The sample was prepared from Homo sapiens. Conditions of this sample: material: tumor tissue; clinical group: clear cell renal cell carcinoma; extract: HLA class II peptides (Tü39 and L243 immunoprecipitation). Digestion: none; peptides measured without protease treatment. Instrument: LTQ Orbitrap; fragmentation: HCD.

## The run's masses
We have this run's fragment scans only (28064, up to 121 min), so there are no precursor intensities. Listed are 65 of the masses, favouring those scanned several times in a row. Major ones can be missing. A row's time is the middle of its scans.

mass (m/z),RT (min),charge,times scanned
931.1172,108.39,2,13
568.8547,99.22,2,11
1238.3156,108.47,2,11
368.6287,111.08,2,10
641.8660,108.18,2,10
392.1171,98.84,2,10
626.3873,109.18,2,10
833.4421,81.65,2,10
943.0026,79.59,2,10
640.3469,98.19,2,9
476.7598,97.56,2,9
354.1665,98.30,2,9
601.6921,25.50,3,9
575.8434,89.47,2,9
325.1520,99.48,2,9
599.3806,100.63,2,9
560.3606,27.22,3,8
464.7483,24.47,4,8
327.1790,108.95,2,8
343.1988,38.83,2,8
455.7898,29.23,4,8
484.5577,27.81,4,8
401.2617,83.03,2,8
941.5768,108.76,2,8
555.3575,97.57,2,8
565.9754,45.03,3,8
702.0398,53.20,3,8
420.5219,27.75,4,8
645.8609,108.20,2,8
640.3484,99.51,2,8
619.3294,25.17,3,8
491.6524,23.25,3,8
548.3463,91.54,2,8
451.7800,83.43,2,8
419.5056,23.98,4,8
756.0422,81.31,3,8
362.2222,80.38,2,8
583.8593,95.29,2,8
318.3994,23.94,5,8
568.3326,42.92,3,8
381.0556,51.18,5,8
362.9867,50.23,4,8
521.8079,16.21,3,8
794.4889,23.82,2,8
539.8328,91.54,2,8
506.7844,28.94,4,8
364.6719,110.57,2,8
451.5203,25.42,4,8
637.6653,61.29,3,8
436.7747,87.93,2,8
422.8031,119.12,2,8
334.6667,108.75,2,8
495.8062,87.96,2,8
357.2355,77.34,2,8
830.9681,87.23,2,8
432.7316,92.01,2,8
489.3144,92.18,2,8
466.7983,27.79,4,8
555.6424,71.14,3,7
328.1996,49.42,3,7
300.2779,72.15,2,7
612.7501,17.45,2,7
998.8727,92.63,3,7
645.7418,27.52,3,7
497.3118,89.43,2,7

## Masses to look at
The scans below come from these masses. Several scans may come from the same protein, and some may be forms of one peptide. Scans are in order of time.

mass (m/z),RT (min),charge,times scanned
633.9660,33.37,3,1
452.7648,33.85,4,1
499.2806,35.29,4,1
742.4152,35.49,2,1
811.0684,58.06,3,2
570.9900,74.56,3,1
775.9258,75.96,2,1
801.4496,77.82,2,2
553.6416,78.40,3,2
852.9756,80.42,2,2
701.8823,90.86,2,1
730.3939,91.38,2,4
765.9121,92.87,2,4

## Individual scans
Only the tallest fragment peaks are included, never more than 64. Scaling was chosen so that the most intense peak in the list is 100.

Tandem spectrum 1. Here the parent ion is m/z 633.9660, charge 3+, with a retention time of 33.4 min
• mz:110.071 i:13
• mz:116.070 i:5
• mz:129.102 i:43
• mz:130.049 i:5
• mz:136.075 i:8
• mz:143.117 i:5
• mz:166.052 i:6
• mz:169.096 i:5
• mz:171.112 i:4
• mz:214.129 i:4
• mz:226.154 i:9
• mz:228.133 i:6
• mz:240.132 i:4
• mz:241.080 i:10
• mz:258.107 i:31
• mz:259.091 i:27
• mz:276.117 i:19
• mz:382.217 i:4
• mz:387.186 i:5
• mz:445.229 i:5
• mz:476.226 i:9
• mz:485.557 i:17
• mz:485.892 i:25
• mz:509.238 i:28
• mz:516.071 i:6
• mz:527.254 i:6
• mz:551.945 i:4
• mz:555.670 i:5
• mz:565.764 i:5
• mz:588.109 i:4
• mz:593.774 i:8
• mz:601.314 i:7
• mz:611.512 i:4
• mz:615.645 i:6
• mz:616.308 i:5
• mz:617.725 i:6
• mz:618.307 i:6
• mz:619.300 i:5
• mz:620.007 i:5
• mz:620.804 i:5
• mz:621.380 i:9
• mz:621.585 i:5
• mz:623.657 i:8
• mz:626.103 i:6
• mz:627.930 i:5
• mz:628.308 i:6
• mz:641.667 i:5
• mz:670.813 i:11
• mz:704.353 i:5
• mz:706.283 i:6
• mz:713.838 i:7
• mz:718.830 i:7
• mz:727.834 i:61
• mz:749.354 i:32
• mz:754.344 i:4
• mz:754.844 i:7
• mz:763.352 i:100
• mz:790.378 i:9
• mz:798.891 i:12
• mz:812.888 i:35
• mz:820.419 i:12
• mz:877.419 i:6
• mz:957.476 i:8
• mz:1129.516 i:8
Match: GRPAPGFHHGDGPGNAVQE
Assignment confidence: almost certain, 99%
Protein: Far upstream element-binding protein 1 (FUBP1, Q96AE4)
What each peak is:
276.117 → y2
214.129 → b2
382.217 → b4
820.419 → b8
957.476 → b9
1129.516 → b11
593.774 → b12^2
670.813 → b14^2
727.834 → b15^2
763.352 → b16^2
812.888 → b17^2
130.049 → y1-H2O
258.107 → y2-H2O
259.091 → y2-NH3
718.830 → b15-H2O^2
754.844 → b16-NH3^2
143.117 → int AV-CO
169.096 → int PA
171.112 → int AV
228.133 → int VQ
110.071 → Imm-H

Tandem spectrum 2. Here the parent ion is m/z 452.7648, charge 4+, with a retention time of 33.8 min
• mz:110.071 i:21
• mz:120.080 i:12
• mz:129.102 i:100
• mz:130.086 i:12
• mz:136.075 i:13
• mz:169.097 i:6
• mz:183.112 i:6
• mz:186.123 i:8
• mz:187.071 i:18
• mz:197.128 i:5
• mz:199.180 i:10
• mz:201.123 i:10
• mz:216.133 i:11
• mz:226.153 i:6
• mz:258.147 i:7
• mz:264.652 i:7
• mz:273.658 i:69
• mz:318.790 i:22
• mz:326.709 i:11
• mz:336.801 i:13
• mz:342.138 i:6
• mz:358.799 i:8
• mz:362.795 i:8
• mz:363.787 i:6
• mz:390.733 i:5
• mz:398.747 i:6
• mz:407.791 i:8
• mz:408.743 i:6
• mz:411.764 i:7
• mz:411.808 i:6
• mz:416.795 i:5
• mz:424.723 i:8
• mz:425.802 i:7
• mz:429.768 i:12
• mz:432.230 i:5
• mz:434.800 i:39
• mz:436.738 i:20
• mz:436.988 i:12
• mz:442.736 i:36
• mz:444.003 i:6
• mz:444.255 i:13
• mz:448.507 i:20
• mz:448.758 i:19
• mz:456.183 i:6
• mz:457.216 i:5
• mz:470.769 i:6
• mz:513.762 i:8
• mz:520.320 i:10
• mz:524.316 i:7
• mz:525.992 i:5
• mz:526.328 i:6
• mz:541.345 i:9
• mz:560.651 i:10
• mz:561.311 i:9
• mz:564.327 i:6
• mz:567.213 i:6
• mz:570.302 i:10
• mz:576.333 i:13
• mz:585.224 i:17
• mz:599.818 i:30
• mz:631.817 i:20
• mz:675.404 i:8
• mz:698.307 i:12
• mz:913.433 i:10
Match: KGKNIKIISKIENHEG
Assignment confidence: almost certain, 99%
Protein: Pyruvate kinase PKM (PKM, P14618)
What each peak is:
342.138 → y3
456.183 → y4
585.224 → y5
698.307 → y6
913.433 → y8
457.216 → y8^2
513.762 → y9^2
570.302 → y10^2
560.651 → y15^3
186.123 → b2
541.345 → b5
187.071 → y2-H2O
567.213 → y5-H2O
169.097 → b2-NH3
524.316 → b5-NH3
326.709 → b6-NH3^2
448.507 → prec-NH3^4
110.071 → Imm-H
448.758 → prec-NH3^4 isotope

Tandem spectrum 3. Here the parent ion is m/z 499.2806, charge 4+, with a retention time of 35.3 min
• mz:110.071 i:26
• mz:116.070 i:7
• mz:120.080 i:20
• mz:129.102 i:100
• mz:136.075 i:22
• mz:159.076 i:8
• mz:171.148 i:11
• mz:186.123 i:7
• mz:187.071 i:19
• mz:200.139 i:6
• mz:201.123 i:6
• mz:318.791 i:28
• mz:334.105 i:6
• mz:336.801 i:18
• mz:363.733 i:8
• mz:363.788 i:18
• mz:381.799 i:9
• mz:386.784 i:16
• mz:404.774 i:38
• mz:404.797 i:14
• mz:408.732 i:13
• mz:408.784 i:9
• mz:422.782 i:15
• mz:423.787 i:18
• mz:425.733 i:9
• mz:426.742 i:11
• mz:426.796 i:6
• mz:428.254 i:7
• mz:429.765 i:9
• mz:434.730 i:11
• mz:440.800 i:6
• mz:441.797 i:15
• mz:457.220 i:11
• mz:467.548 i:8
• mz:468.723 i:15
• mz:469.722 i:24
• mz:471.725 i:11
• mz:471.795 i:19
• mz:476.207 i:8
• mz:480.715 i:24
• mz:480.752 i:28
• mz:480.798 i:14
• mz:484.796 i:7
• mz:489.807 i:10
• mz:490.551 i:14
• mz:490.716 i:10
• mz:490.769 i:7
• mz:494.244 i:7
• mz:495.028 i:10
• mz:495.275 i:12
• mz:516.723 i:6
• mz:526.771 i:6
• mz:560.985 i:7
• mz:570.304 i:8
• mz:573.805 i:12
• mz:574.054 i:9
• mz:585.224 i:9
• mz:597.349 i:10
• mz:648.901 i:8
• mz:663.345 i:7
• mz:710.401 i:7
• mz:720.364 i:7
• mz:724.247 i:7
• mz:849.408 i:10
Compared with scan 2, this peptide measures about 186.06 Da heavier. The peaks in common include scan 2's y5, y8^2 and y10^2.
Match: GEKGKNIKIISKIENHEG
Assignment confidence: highly likely, 90%
Protein: Pyruvate kinase PKM (PKM, P14618)
What each peak is:
585.224 → y5
457.220 → y8^2
570.304 → y10^2
187.071 → b2
428.254 → b8^2
484.796 → b9^2
648.901 → b12^2
597.349 → b16^3
159.076 → a2
495.028 → prec-NH3^4
110.071 → Imm-H
495.275 → prec-NH3^4 isotope

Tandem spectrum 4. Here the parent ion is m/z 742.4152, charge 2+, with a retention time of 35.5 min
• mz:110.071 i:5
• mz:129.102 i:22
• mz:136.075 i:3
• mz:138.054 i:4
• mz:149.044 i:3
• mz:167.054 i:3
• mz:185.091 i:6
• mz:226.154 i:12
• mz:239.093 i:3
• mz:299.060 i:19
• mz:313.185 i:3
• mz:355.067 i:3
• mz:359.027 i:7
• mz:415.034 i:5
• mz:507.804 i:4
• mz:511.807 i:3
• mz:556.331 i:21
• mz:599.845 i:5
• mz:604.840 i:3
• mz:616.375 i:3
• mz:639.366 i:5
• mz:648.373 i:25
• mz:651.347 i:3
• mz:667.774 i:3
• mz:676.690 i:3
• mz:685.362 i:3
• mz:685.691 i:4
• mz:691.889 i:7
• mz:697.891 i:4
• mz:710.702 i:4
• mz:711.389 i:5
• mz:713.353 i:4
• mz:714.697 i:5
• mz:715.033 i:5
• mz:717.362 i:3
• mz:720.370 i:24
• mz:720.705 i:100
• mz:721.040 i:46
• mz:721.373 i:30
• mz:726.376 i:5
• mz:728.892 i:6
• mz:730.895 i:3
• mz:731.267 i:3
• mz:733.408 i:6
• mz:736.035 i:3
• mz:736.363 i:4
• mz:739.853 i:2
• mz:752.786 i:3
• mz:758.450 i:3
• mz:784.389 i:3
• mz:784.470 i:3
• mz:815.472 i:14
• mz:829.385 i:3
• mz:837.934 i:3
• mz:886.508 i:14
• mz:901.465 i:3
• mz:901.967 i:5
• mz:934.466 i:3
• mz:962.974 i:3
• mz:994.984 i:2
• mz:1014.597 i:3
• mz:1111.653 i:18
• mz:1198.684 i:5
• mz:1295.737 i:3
Match: TSPSPKAGAATGRIVA
Assignment confidence: almost certain, 99%
Protein: ATP synthase F(1) complex subunit beta, mitochondrial (ATP5F1B, P06576)
What each peak is:
616.375 → y6
758.450 → y8
815.472 → y9
886.508 → y10
1014.597 → y11
507.804 → y11^2
1111.653 → y12
556.331 → y12^2
1198.684 → y13
599.845 → y13^2
1295.737 → y14
648.373 → y14^2
691.889 → y15^2
726.376 → b8
697.891 → b15^2
639.366 → y14-H2O^2
651.347 → b7-H2O
733.408 → prec-H2O^2
313.185 → int SPK

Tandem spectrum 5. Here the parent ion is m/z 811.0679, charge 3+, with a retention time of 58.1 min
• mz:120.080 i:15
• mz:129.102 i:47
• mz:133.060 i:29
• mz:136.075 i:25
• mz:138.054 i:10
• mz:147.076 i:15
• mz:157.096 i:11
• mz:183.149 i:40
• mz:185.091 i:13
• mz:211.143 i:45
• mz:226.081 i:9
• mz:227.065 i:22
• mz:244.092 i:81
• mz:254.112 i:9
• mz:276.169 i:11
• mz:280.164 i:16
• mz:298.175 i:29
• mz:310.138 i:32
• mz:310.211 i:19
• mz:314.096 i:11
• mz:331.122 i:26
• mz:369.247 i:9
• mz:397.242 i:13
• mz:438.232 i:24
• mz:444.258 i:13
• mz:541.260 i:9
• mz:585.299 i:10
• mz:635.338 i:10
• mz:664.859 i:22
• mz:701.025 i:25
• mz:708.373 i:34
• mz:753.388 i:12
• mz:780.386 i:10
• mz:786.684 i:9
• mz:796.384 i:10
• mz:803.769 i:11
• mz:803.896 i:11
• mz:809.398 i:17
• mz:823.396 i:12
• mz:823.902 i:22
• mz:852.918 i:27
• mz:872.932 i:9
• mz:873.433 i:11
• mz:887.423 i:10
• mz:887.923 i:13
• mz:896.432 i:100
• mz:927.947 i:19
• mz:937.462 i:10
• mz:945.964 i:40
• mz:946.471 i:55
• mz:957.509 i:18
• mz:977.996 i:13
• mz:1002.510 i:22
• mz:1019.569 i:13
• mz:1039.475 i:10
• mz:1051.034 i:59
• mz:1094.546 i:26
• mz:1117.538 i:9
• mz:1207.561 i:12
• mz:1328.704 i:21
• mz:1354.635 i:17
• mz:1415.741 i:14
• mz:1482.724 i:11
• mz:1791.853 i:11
Match: DQSPLVSSSDSPPRPQPAFKYQ
Assignment confidence: almost certain, 99%
Protein: Reticulon-4 (RTN4, Q9NQC3)
What each peak is:
147.076 → y1
310.138 → y2
438.232 → y3
585.299 → y4
753.388 → y6
1328.704 → y11
664.859 → y11^2
1415.741 → y12
708.373 → y12^2
809.398 → y14^2
852.918 → y15^2
1791.853 → y16
896.432 → y16^2
945.964 → y17^2
1002.510 → y18^2
1051.034 → y19^2
701.025 → y19^3
1094.546 → y20^2
244.092 → b2
331.122 → b3
541.260 → b5
887.423 → y16-H2O^2
887.923 → y16-NH3^2
937.462 → y17-NH3^2
226.081 → b2-H2O
227.065 → b2-NH3
314.096 → b3-NH3
796.384 → b8-H2O
157.096 → int SP-CO
183.149 → int PL-CO
185.091 → int SP
211.143 → int PL
276.169 → int FK
280.164 → int SPL-H2O
298.175 → int SPL
310.211 → int PLV
397.242 → int SPLV
444.258 → int PAFK
120.080 → Imm-F
136.075 → Imm-Y
946.471 → y17^2 isotope

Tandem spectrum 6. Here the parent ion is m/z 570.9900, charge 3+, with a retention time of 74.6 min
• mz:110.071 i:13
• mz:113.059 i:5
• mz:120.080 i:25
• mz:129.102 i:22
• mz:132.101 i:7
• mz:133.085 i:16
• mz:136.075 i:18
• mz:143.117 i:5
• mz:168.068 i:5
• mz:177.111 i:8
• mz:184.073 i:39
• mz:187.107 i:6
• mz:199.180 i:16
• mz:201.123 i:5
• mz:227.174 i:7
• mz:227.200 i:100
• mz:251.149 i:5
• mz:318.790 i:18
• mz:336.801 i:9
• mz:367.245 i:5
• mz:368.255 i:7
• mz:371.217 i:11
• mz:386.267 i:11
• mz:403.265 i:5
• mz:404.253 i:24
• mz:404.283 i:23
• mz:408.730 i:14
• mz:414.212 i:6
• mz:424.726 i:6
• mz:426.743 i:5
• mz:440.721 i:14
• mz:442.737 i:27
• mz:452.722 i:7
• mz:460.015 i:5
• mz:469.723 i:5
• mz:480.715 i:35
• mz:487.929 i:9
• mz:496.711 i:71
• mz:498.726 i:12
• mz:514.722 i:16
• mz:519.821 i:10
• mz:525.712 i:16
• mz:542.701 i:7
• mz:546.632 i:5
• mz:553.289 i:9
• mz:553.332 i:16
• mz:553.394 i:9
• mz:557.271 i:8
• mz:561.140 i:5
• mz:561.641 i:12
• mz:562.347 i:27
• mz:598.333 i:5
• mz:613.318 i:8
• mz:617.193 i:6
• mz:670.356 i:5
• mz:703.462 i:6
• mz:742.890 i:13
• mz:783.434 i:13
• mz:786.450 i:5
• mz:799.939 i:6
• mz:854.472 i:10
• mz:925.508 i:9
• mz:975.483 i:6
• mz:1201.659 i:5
Match: LIAREAEAAIYHLQL
Assignment confidence: highly likely, 90%
Protein: Pyruvate kinase PKM (PKM, P14618)
What each peak is:
132.101 → y1
786.450 → y6
742.890 → y13^2
227.174 → b2
783.434 → b7
854.472 → b8
925.508 → b9
1201.659 → b11
199.180 → a2
110.071 → Imm-H
136.075 → Imm-Y

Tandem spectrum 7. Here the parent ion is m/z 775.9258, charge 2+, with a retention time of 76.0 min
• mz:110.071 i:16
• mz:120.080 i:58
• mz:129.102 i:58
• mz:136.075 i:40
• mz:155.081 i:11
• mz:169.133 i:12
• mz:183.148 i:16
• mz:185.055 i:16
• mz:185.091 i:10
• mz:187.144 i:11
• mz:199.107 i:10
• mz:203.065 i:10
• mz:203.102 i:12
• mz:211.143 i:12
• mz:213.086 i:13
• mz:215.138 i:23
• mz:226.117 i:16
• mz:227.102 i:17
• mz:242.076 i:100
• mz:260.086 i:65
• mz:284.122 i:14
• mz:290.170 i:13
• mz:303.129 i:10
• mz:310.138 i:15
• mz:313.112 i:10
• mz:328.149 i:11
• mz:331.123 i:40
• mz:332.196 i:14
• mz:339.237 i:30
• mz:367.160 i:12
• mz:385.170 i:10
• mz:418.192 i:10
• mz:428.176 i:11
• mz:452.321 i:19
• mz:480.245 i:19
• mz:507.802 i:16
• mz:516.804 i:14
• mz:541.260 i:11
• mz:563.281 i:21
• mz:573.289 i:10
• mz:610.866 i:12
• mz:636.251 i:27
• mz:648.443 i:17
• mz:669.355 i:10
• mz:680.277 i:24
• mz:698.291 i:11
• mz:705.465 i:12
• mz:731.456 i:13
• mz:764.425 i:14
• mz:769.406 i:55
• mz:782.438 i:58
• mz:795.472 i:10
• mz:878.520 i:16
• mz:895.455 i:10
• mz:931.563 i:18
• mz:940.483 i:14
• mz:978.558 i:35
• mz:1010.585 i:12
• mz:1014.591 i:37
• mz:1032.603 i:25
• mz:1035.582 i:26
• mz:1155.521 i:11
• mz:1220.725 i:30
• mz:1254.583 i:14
Match: DSGAPIKIPVGPETLG
Assignment confidence: almost certain, 99%
Protein: ATP synthase F(1) complex subunit beta, mitochondrial (ATP5F1B, P06576)
What each peak is:
290.170 → y3
573.289 → y6
769.406 → y8
1010.585 → y10
1220.725 → y12
610.866 → y12^2
203.065 → b2
260.086 → b3
331.123 → b4
428.176 → b5
541.260 → b6
669.355 → b7
782.438 → b8
978.558 → b10
1035.582 → b11
185.055 → b2-H2O
242.076 → b3-H2O
313.112 → b4-H2O
764.425 → b8-H2O
303.129 → a4
226.117 → int GAP
284.122 → int GPE
310.138 → int PET-H2O
328.149 → int PET
339.237 → int PIK
385.170 → int GPET
452.321 → int PIKI
480.245 → int PVGPE
648.443 → int PIKIPV

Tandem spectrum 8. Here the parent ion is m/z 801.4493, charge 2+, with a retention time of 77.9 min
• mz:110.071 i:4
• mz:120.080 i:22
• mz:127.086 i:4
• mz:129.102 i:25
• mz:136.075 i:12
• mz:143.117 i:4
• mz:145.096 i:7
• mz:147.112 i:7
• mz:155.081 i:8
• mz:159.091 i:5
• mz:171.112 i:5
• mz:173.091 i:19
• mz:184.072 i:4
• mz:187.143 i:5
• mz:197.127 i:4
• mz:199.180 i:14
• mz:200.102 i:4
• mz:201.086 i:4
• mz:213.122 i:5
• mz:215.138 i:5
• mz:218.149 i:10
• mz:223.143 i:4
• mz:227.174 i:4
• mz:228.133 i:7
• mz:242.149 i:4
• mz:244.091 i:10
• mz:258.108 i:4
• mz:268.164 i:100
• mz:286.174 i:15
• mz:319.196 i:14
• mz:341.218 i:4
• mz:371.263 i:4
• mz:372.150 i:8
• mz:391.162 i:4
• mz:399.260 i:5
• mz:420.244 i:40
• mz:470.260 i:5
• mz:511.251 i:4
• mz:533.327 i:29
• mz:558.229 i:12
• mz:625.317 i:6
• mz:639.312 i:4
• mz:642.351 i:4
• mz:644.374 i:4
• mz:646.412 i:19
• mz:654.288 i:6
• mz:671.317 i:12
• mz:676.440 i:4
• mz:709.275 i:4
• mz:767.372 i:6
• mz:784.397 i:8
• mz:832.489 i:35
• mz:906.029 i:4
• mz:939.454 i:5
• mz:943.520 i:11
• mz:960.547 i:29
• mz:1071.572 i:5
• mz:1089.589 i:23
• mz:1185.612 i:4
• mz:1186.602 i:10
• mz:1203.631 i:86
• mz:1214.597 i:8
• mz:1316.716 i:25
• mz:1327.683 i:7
Match: ATLINEQWLLTTAK
Assignment confidence: almost certain, 99%
Protein: Haptoglobin (HP, P00738) (or a close relative)
What each peak is:
147.112 → y1
218.149 → y2
319.196 → y3
420.244 → y4
533.327 → y5
646.412 → y6
832.489 → y7
960.547 → y8
1089.589 → y9
1203.631 → y10
1316.716 → y11
173.091 → b2
286.174 → b3
399.260 → b4
129.102 → y1-H2O
943.520 → y8-NH3
1071.572 → y9-H2O
1185.612 → y10-H2O
1186.602 → y10-NH3
155.081 → b2-H2O
268.164 → b3-H2O
625.317 → b6-NH3
939.454 → b8-NH3
145.096 → a2
371.263 → a4
187.143 → int TL-CO
197.127 → int TL-H2O
199.180 → int LI-CO
215.138 → int TL
227.174 → int LI
228.133 → int IN
244.091 → int NE
258.108 → int EQ
341.218 → int LIN
372.150 → int NEQ
470.260 → int LINE
558.229 → int NEQW
159.091 → Imm-W

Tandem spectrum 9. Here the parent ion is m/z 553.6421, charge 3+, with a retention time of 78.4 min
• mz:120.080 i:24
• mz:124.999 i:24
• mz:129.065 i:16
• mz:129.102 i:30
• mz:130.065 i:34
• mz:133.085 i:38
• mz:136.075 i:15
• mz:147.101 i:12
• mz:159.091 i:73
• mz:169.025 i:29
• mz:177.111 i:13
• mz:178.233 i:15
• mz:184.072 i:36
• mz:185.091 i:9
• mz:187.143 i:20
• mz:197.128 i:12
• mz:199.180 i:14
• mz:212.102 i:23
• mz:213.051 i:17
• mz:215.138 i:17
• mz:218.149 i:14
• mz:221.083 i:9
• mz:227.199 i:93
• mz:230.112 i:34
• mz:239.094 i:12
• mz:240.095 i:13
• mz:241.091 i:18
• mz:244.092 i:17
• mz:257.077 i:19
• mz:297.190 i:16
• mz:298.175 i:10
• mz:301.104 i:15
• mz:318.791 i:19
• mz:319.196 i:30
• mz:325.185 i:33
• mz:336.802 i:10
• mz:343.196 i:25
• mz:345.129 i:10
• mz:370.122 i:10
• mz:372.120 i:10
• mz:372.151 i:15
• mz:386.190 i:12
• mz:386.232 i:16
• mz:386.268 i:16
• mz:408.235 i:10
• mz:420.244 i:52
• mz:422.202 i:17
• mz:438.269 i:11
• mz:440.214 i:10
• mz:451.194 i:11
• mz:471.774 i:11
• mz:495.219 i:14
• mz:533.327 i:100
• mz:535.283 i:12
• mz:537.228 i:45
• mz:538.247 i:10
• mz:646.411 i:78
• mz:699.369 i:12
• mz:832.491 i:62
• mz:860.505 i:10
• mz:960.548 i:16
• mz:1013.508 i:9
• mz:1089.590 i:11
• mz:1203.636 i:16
Relative to scan 8, the neutral mass is about 57.02 Da heavier. Recurring here: scan 8's y3, y4, y5, y6, y7, y8, y9 and y10. Moved by the same mass: that scan's b2 to 230.112 (b3 here), b3 to 343.196 (b4 here).
Match: GATLINEQWLLTTAK
Assignment confidence: almost certain, 99%
Protein: Haptoglobin (HP, P00738) (or a close relative)
What each peak is:
218.149 → y2
319.196 → y3
420.244 → y4
533.327 → y5
646.411 → y6
832.491 → y7
960.548 → y8
1089.590 → y9
1203.636 → y10
129.065 → b2
230.112 → b3
343.196 → b4
699.369 → b7
1013.508 → b9
129.102 → y1-H2O
408.235 → y7-NH3^2
471.774 → y8-H2O^2
212.102 → b3-H2O
325.185 → b4-H2O
438.269 → b5-H2O
187.143 → int TL-CO
197.128 → int TL-H2O
215.138 → int TL
244.092 → int NE
372.151 → int NEQ
159.091 → Imm-W

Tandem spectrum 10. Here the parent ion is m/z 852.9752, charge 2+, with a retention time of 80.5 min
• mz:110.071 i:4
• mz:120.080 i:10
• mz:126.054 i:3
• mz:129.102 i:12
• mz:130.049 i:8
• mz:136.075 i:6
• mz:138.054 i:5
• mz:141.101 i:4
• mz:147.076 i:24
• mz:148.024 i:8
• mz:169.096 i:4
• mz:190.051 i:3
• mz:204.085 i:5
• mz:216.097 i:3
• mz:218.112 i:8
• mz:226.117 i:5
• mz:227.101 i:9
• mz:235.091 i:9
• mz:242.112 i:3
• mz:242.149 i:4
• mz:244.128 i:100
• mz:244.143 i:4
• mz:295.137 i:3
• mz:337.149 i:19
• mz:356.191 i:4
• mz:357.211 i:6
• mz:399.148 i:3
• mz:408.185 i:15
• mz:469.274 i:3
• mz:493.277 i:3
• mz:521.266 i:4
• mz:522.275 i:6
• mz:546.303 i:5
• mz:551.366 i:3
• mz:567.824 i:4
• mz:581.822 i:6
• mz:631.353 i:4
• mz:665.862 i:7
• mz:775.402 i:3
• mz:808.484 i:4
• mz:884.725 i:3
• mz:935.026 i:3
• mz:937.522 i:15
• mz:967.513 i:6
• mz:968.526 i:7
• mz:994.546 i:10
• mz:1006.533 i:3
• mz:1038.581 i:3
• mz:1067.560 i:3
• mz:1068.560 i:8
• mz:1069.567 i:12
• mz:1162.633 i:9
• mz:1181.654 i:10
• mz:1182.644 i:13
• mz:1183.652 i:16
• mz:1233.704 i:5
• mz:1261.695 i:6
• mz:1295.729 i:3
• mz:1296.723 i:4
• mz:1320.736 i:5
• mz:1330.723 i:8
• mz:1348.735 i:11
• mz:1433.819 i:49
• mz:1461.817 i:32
Match: APLLRWAEGPAVSLPQ
Assignment confidence: almost certain, 99%
Protein: DENN domain-containing protein 11 (DENND11, A4D1U4)
What each peak is:
147.076 → y1
244.128 → y2
357.211 → y3
169.096 → b2
551.366 → b5
808.484 → b7
937.522 → b8
994.546 → b9
546.303 → b10^2
1162.633 → b11
581.822 → b11^2
1261.695 → b12
631.353 → b12^2
1348.735 → b13
1461.817 → b14
130.049 → y1-NH3
226.117 → y2-H2O
227.101 → y2-NH3
1330.723 → b13-H2O
665.862 → b13-H2O^2
141.101 → a2
1233.704 → a12
1320.736 → a13
1433.819 → a14

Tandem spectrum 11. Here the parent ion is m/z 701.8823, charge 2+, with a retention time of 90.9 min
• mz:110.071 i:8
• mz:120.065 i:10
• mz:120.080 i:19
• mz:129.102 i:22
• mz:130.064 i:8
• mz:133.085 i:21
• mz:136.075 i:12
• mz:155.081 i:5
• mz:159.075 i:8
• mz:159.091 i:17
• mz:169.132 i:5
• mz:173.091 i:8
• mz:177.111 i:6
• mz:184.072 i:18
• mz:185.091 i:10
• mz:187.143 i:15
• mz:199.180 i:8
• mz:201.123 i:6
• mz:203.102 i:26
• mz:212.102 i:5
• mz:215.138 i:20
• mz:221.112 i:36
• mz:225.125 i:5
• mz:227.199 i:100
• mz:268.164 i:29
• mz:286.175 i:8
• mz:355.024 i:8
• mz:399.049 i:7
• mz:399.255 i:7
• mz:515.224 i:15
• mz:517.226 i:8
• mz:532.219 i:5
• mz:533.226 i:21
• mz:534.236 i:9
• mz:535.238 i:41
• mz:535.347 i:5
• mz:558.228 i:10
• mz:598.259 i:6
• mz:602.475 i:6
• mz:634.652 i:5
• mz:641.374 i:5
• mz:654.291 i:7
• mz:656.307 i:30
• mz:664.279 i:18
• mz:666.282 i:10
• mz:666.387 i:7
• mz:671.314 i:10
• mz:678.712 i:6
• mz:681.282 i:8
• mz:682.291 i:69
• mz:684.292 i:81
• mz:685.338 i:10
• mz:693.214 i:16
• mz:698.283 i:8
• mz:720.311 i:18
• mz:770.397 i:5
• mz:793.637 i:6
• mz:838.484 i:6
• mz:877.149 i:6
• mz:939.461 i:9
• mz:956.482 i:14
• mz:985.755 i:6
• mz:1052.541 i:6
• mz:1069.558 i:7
Compared with scan 8, this peptide measures about 199.13 Da lighter. The peaks in common include that scan's b2, b3 and b4. Shifted by that mass: that scan's y3 to 120.065 (y1 here), y4 to 221.112 (y2 here).
Match: ATLINEQWLLTT
Assignment confidence: almost certain, 99%
Protein: Haptoglobin (HP, P00738) (or a close relative)
What each peak is:
120.065 → y1
221.112 → y2
173.091 → b2
286.175 → b3
399.255 → b4
770.397 → b7
956.482 → b8
1069.558 → b9
203.102 → y2-H2O
155.081 → b2-H2O
268.164 → b3-H2O
939.461 → b8-NH3
1052.541 → b9-NH3
159.091 → Imm-W

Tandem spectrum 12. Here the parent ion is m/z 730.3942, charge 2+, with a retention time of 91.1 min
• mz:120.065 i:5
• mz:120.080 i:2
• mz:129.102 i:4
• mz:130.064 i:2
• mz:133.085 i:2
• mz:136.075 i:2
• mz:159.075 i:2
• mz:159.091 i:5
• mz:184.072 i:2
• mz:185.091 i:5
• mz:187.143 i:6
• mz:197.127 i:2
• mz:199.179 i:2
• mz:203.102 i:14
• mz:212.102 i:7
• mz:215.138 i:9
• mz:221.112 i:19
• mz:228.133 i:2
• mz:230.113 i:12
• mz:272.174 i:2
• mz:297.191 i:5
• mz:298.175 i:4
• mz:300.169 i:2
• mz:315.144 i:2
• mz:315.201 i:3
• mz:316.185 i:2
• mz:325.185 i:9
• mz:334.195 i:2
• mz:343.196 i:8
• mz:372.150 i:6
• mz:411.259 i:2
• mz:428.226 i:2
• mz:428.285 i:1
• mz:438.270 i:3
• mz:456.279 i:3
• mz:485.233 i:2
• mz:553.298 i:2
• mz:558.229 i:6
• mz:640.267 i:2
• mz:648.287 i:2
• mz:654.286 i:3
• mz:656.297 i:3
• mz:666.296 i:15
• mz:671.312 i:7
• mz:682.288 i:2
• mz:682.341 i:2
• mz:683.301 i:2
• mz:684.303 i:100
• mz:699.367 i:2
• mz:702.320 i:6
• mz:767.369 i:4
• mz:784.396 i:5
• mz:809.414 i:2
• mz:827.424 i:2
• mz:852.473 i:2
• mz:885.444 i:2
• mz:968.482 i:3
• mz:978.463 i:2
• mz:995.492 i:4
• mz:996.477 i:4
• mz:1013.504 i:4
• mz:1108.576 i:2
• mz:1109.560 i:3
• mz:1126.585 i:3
Compared with scan 11, the neutral mass is about 57.02 Da heavier. The peaks in common include that scan's y1 and y2. Moved by the same mass: scan 11's b2 to 230.113 (b3 here), b3 to 343.196 (b4 here), b4 to 456.279 (b5 here), b7 to 827.424 (b8 here), b8 to 1013.504 (b9 here).
Match: GATLINEQWLLTT
Assignment confidence: almost certain, 99%
Protein: Haptoglobin (HP, P00738) (or a close relative)
What each peak is:
120.065 → y1
221.112 → y2
334.195 → y3
230.113 → b3
343.196 → b4
456.279 → b5
699.367 → b7
827.424 → b8
1013.504 → b9
1126.585 → b10
203.102 → y2-H2O
316.185 → y3-H2O
212.102 → b3-H2O
325.185 → b4-H2O
438.270 → b5-H2O
553.298 → b6-NH3
682.341 → b7-NH3
809.414 → b8-H2O
995.492 → b9-H2O
996.477 → b9-NH3
1108.576 → b10-H2O
1109.560 → b10-NH3
315.201 → a4
428.285 → a5
372.150 → int NEQ
428.226 → int QWL
485.233 → int INEQ
558.229 → int NEQW
159.091 → Imm-W

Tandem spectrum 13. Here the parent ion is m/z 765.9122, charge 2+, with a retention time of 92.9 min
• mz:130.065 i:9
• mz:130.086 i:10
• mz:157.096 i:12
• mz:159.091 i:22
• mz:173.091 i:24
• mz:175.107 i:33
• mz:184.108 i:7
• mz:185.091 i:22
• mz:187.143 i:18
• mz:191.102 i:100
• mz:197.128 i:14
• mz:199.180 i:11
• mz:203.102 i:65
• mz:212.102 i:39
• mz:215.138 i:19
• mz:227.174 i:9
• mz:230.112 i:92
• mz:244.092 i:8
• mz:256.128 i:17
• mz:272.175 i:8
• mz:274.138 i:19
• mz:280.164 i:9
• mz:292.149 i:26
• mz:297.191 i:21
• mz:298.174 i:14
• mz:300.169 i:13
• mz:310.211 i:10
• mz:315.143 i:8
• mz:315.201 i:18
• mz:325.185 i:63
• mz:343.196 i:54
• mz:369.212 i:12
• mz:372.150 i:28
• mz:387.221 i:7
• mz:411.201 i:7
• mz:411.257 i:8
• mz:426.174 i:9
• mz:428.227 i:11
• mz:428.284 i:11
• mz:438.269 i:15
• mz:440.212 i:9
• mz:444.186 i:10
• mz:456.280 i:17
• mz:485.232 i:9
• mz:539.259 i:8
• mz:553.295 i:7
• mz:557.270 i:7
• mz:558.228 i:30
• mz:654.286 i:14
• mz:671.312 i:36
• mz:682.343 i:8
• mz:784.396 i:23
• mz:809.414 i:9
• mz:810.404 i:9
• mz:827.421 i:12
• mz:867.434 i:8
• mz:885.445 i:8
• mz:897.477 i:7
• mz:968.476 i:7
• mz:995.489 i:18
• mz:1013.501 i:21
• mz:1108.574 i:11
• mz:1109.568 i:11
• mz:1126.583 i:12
Against scan 12, this peptide measures about 71.04 Da heavier. Recurring here: that scan's b3, b4, b5, b8, b9 and b10. Moved by the same mass: that scan's y1 to 191.102 (y2 here), y2 to 292.149 (y3 here).
Match: GATLINEQWLLTTA
Assignment confidence: almost certain, 99%
Protein: Haptoglobin (HP, P00738) (or a close relative)
What each peak is:
191.102 → y2
292.149 → y3
230.112 → b3
343.196 → b4
456.280 → b5
827.421 → b8
1013.501 → b9
1126.583 → b10
173.091 → y2-H2O
274.138 → y3-H2O
387.221 → y4-H2O
212.102 → b3-H2O
325.185 → b4-H2O
438.269 → b5-H2O
553.295 → b6-NH3
682.343 → b7-NH3
809.414 → b8-H2O
995.489 → b9-H2O
1108.574 → b10-H2O
1109.568 → b10-NH3
315.201 → a4
428.284 → a5
175.107 → int TT-CO
185.091 → int TT-H2O
187.143 → int TL-CO
197.128 → int TL-H2O
199.180 → int LI-CO
203.102 → int TT
215.138 → int TL
227.174 → int LI
244.092 → int NE
272.175 → int WL-CO
300.169 → int WL
315.143 → int QW
372.150 → int NEQ
426.174 → int EQW-H2O
428.227 → int QWL
444.186 → int EQW
485.232 → int INEQ
557.270 → int EQWL
558.228 → int NEQW
159.091 → Imm-W

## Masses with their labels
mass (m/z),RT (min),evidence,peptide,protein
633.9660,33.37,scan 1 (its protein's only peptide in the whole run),GRPAPGFHHGDGPGNAVQE,FUBP1 (rests on one peptide)
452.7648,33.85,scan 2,KGKNIKIISKIENHEG,PKM
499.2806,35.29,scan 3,GEKGKNIKIISKIENHEG,PKM
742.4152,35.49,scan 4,TSPSPKAGAATGRIVA,ATP5F1B
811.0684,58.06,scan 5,DQSPLVSSSDSPPRPQPAFKYQ,RTN4
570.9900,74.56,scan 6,LIAREAEAAIYHLQL,PKM
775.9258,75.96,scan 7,DSGAPIKIPVGPETLG,ATP5F1B
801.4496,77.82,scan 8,ATLINEQWLLTTAK,HP (or a close relative)
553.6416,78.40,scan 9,GATLINEQWLLTTAK,HP (or a close relative)
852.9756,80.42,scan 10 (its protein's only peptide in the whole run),APLLRWAEGPAVSLPQ,DENND11 (rests on one peptide)
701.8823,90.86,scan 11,ATLINEQWLLTT,HP (or a close relative)
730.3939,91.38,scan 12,GATLINEQWLLTT,HP (or a close relative)
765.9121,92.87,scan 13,GATLINEQWLLTTA,HP (or a close relative)

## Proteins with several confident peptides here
- Scans 2, 3 and 6: 3 peptides of Pyruvate kinase PKM (PKM, P14618). These scans cover residues 259-276 and 380-394 of its 531 residues.
- Scans 4 and 7: 2 peptides of ATP synthase F(1) complex subunit beta, mitochondrial (ATP5F1B, P06576). These scans cover residues 50-65 and 127-142 of its 529 residues.
- Scans 8, 9, 11, 12 and 13: 5 peptides of Haptoglobin (HP, P00738). These scans cover residues 188-202 of its 406 residues. Each could also come from a close relative.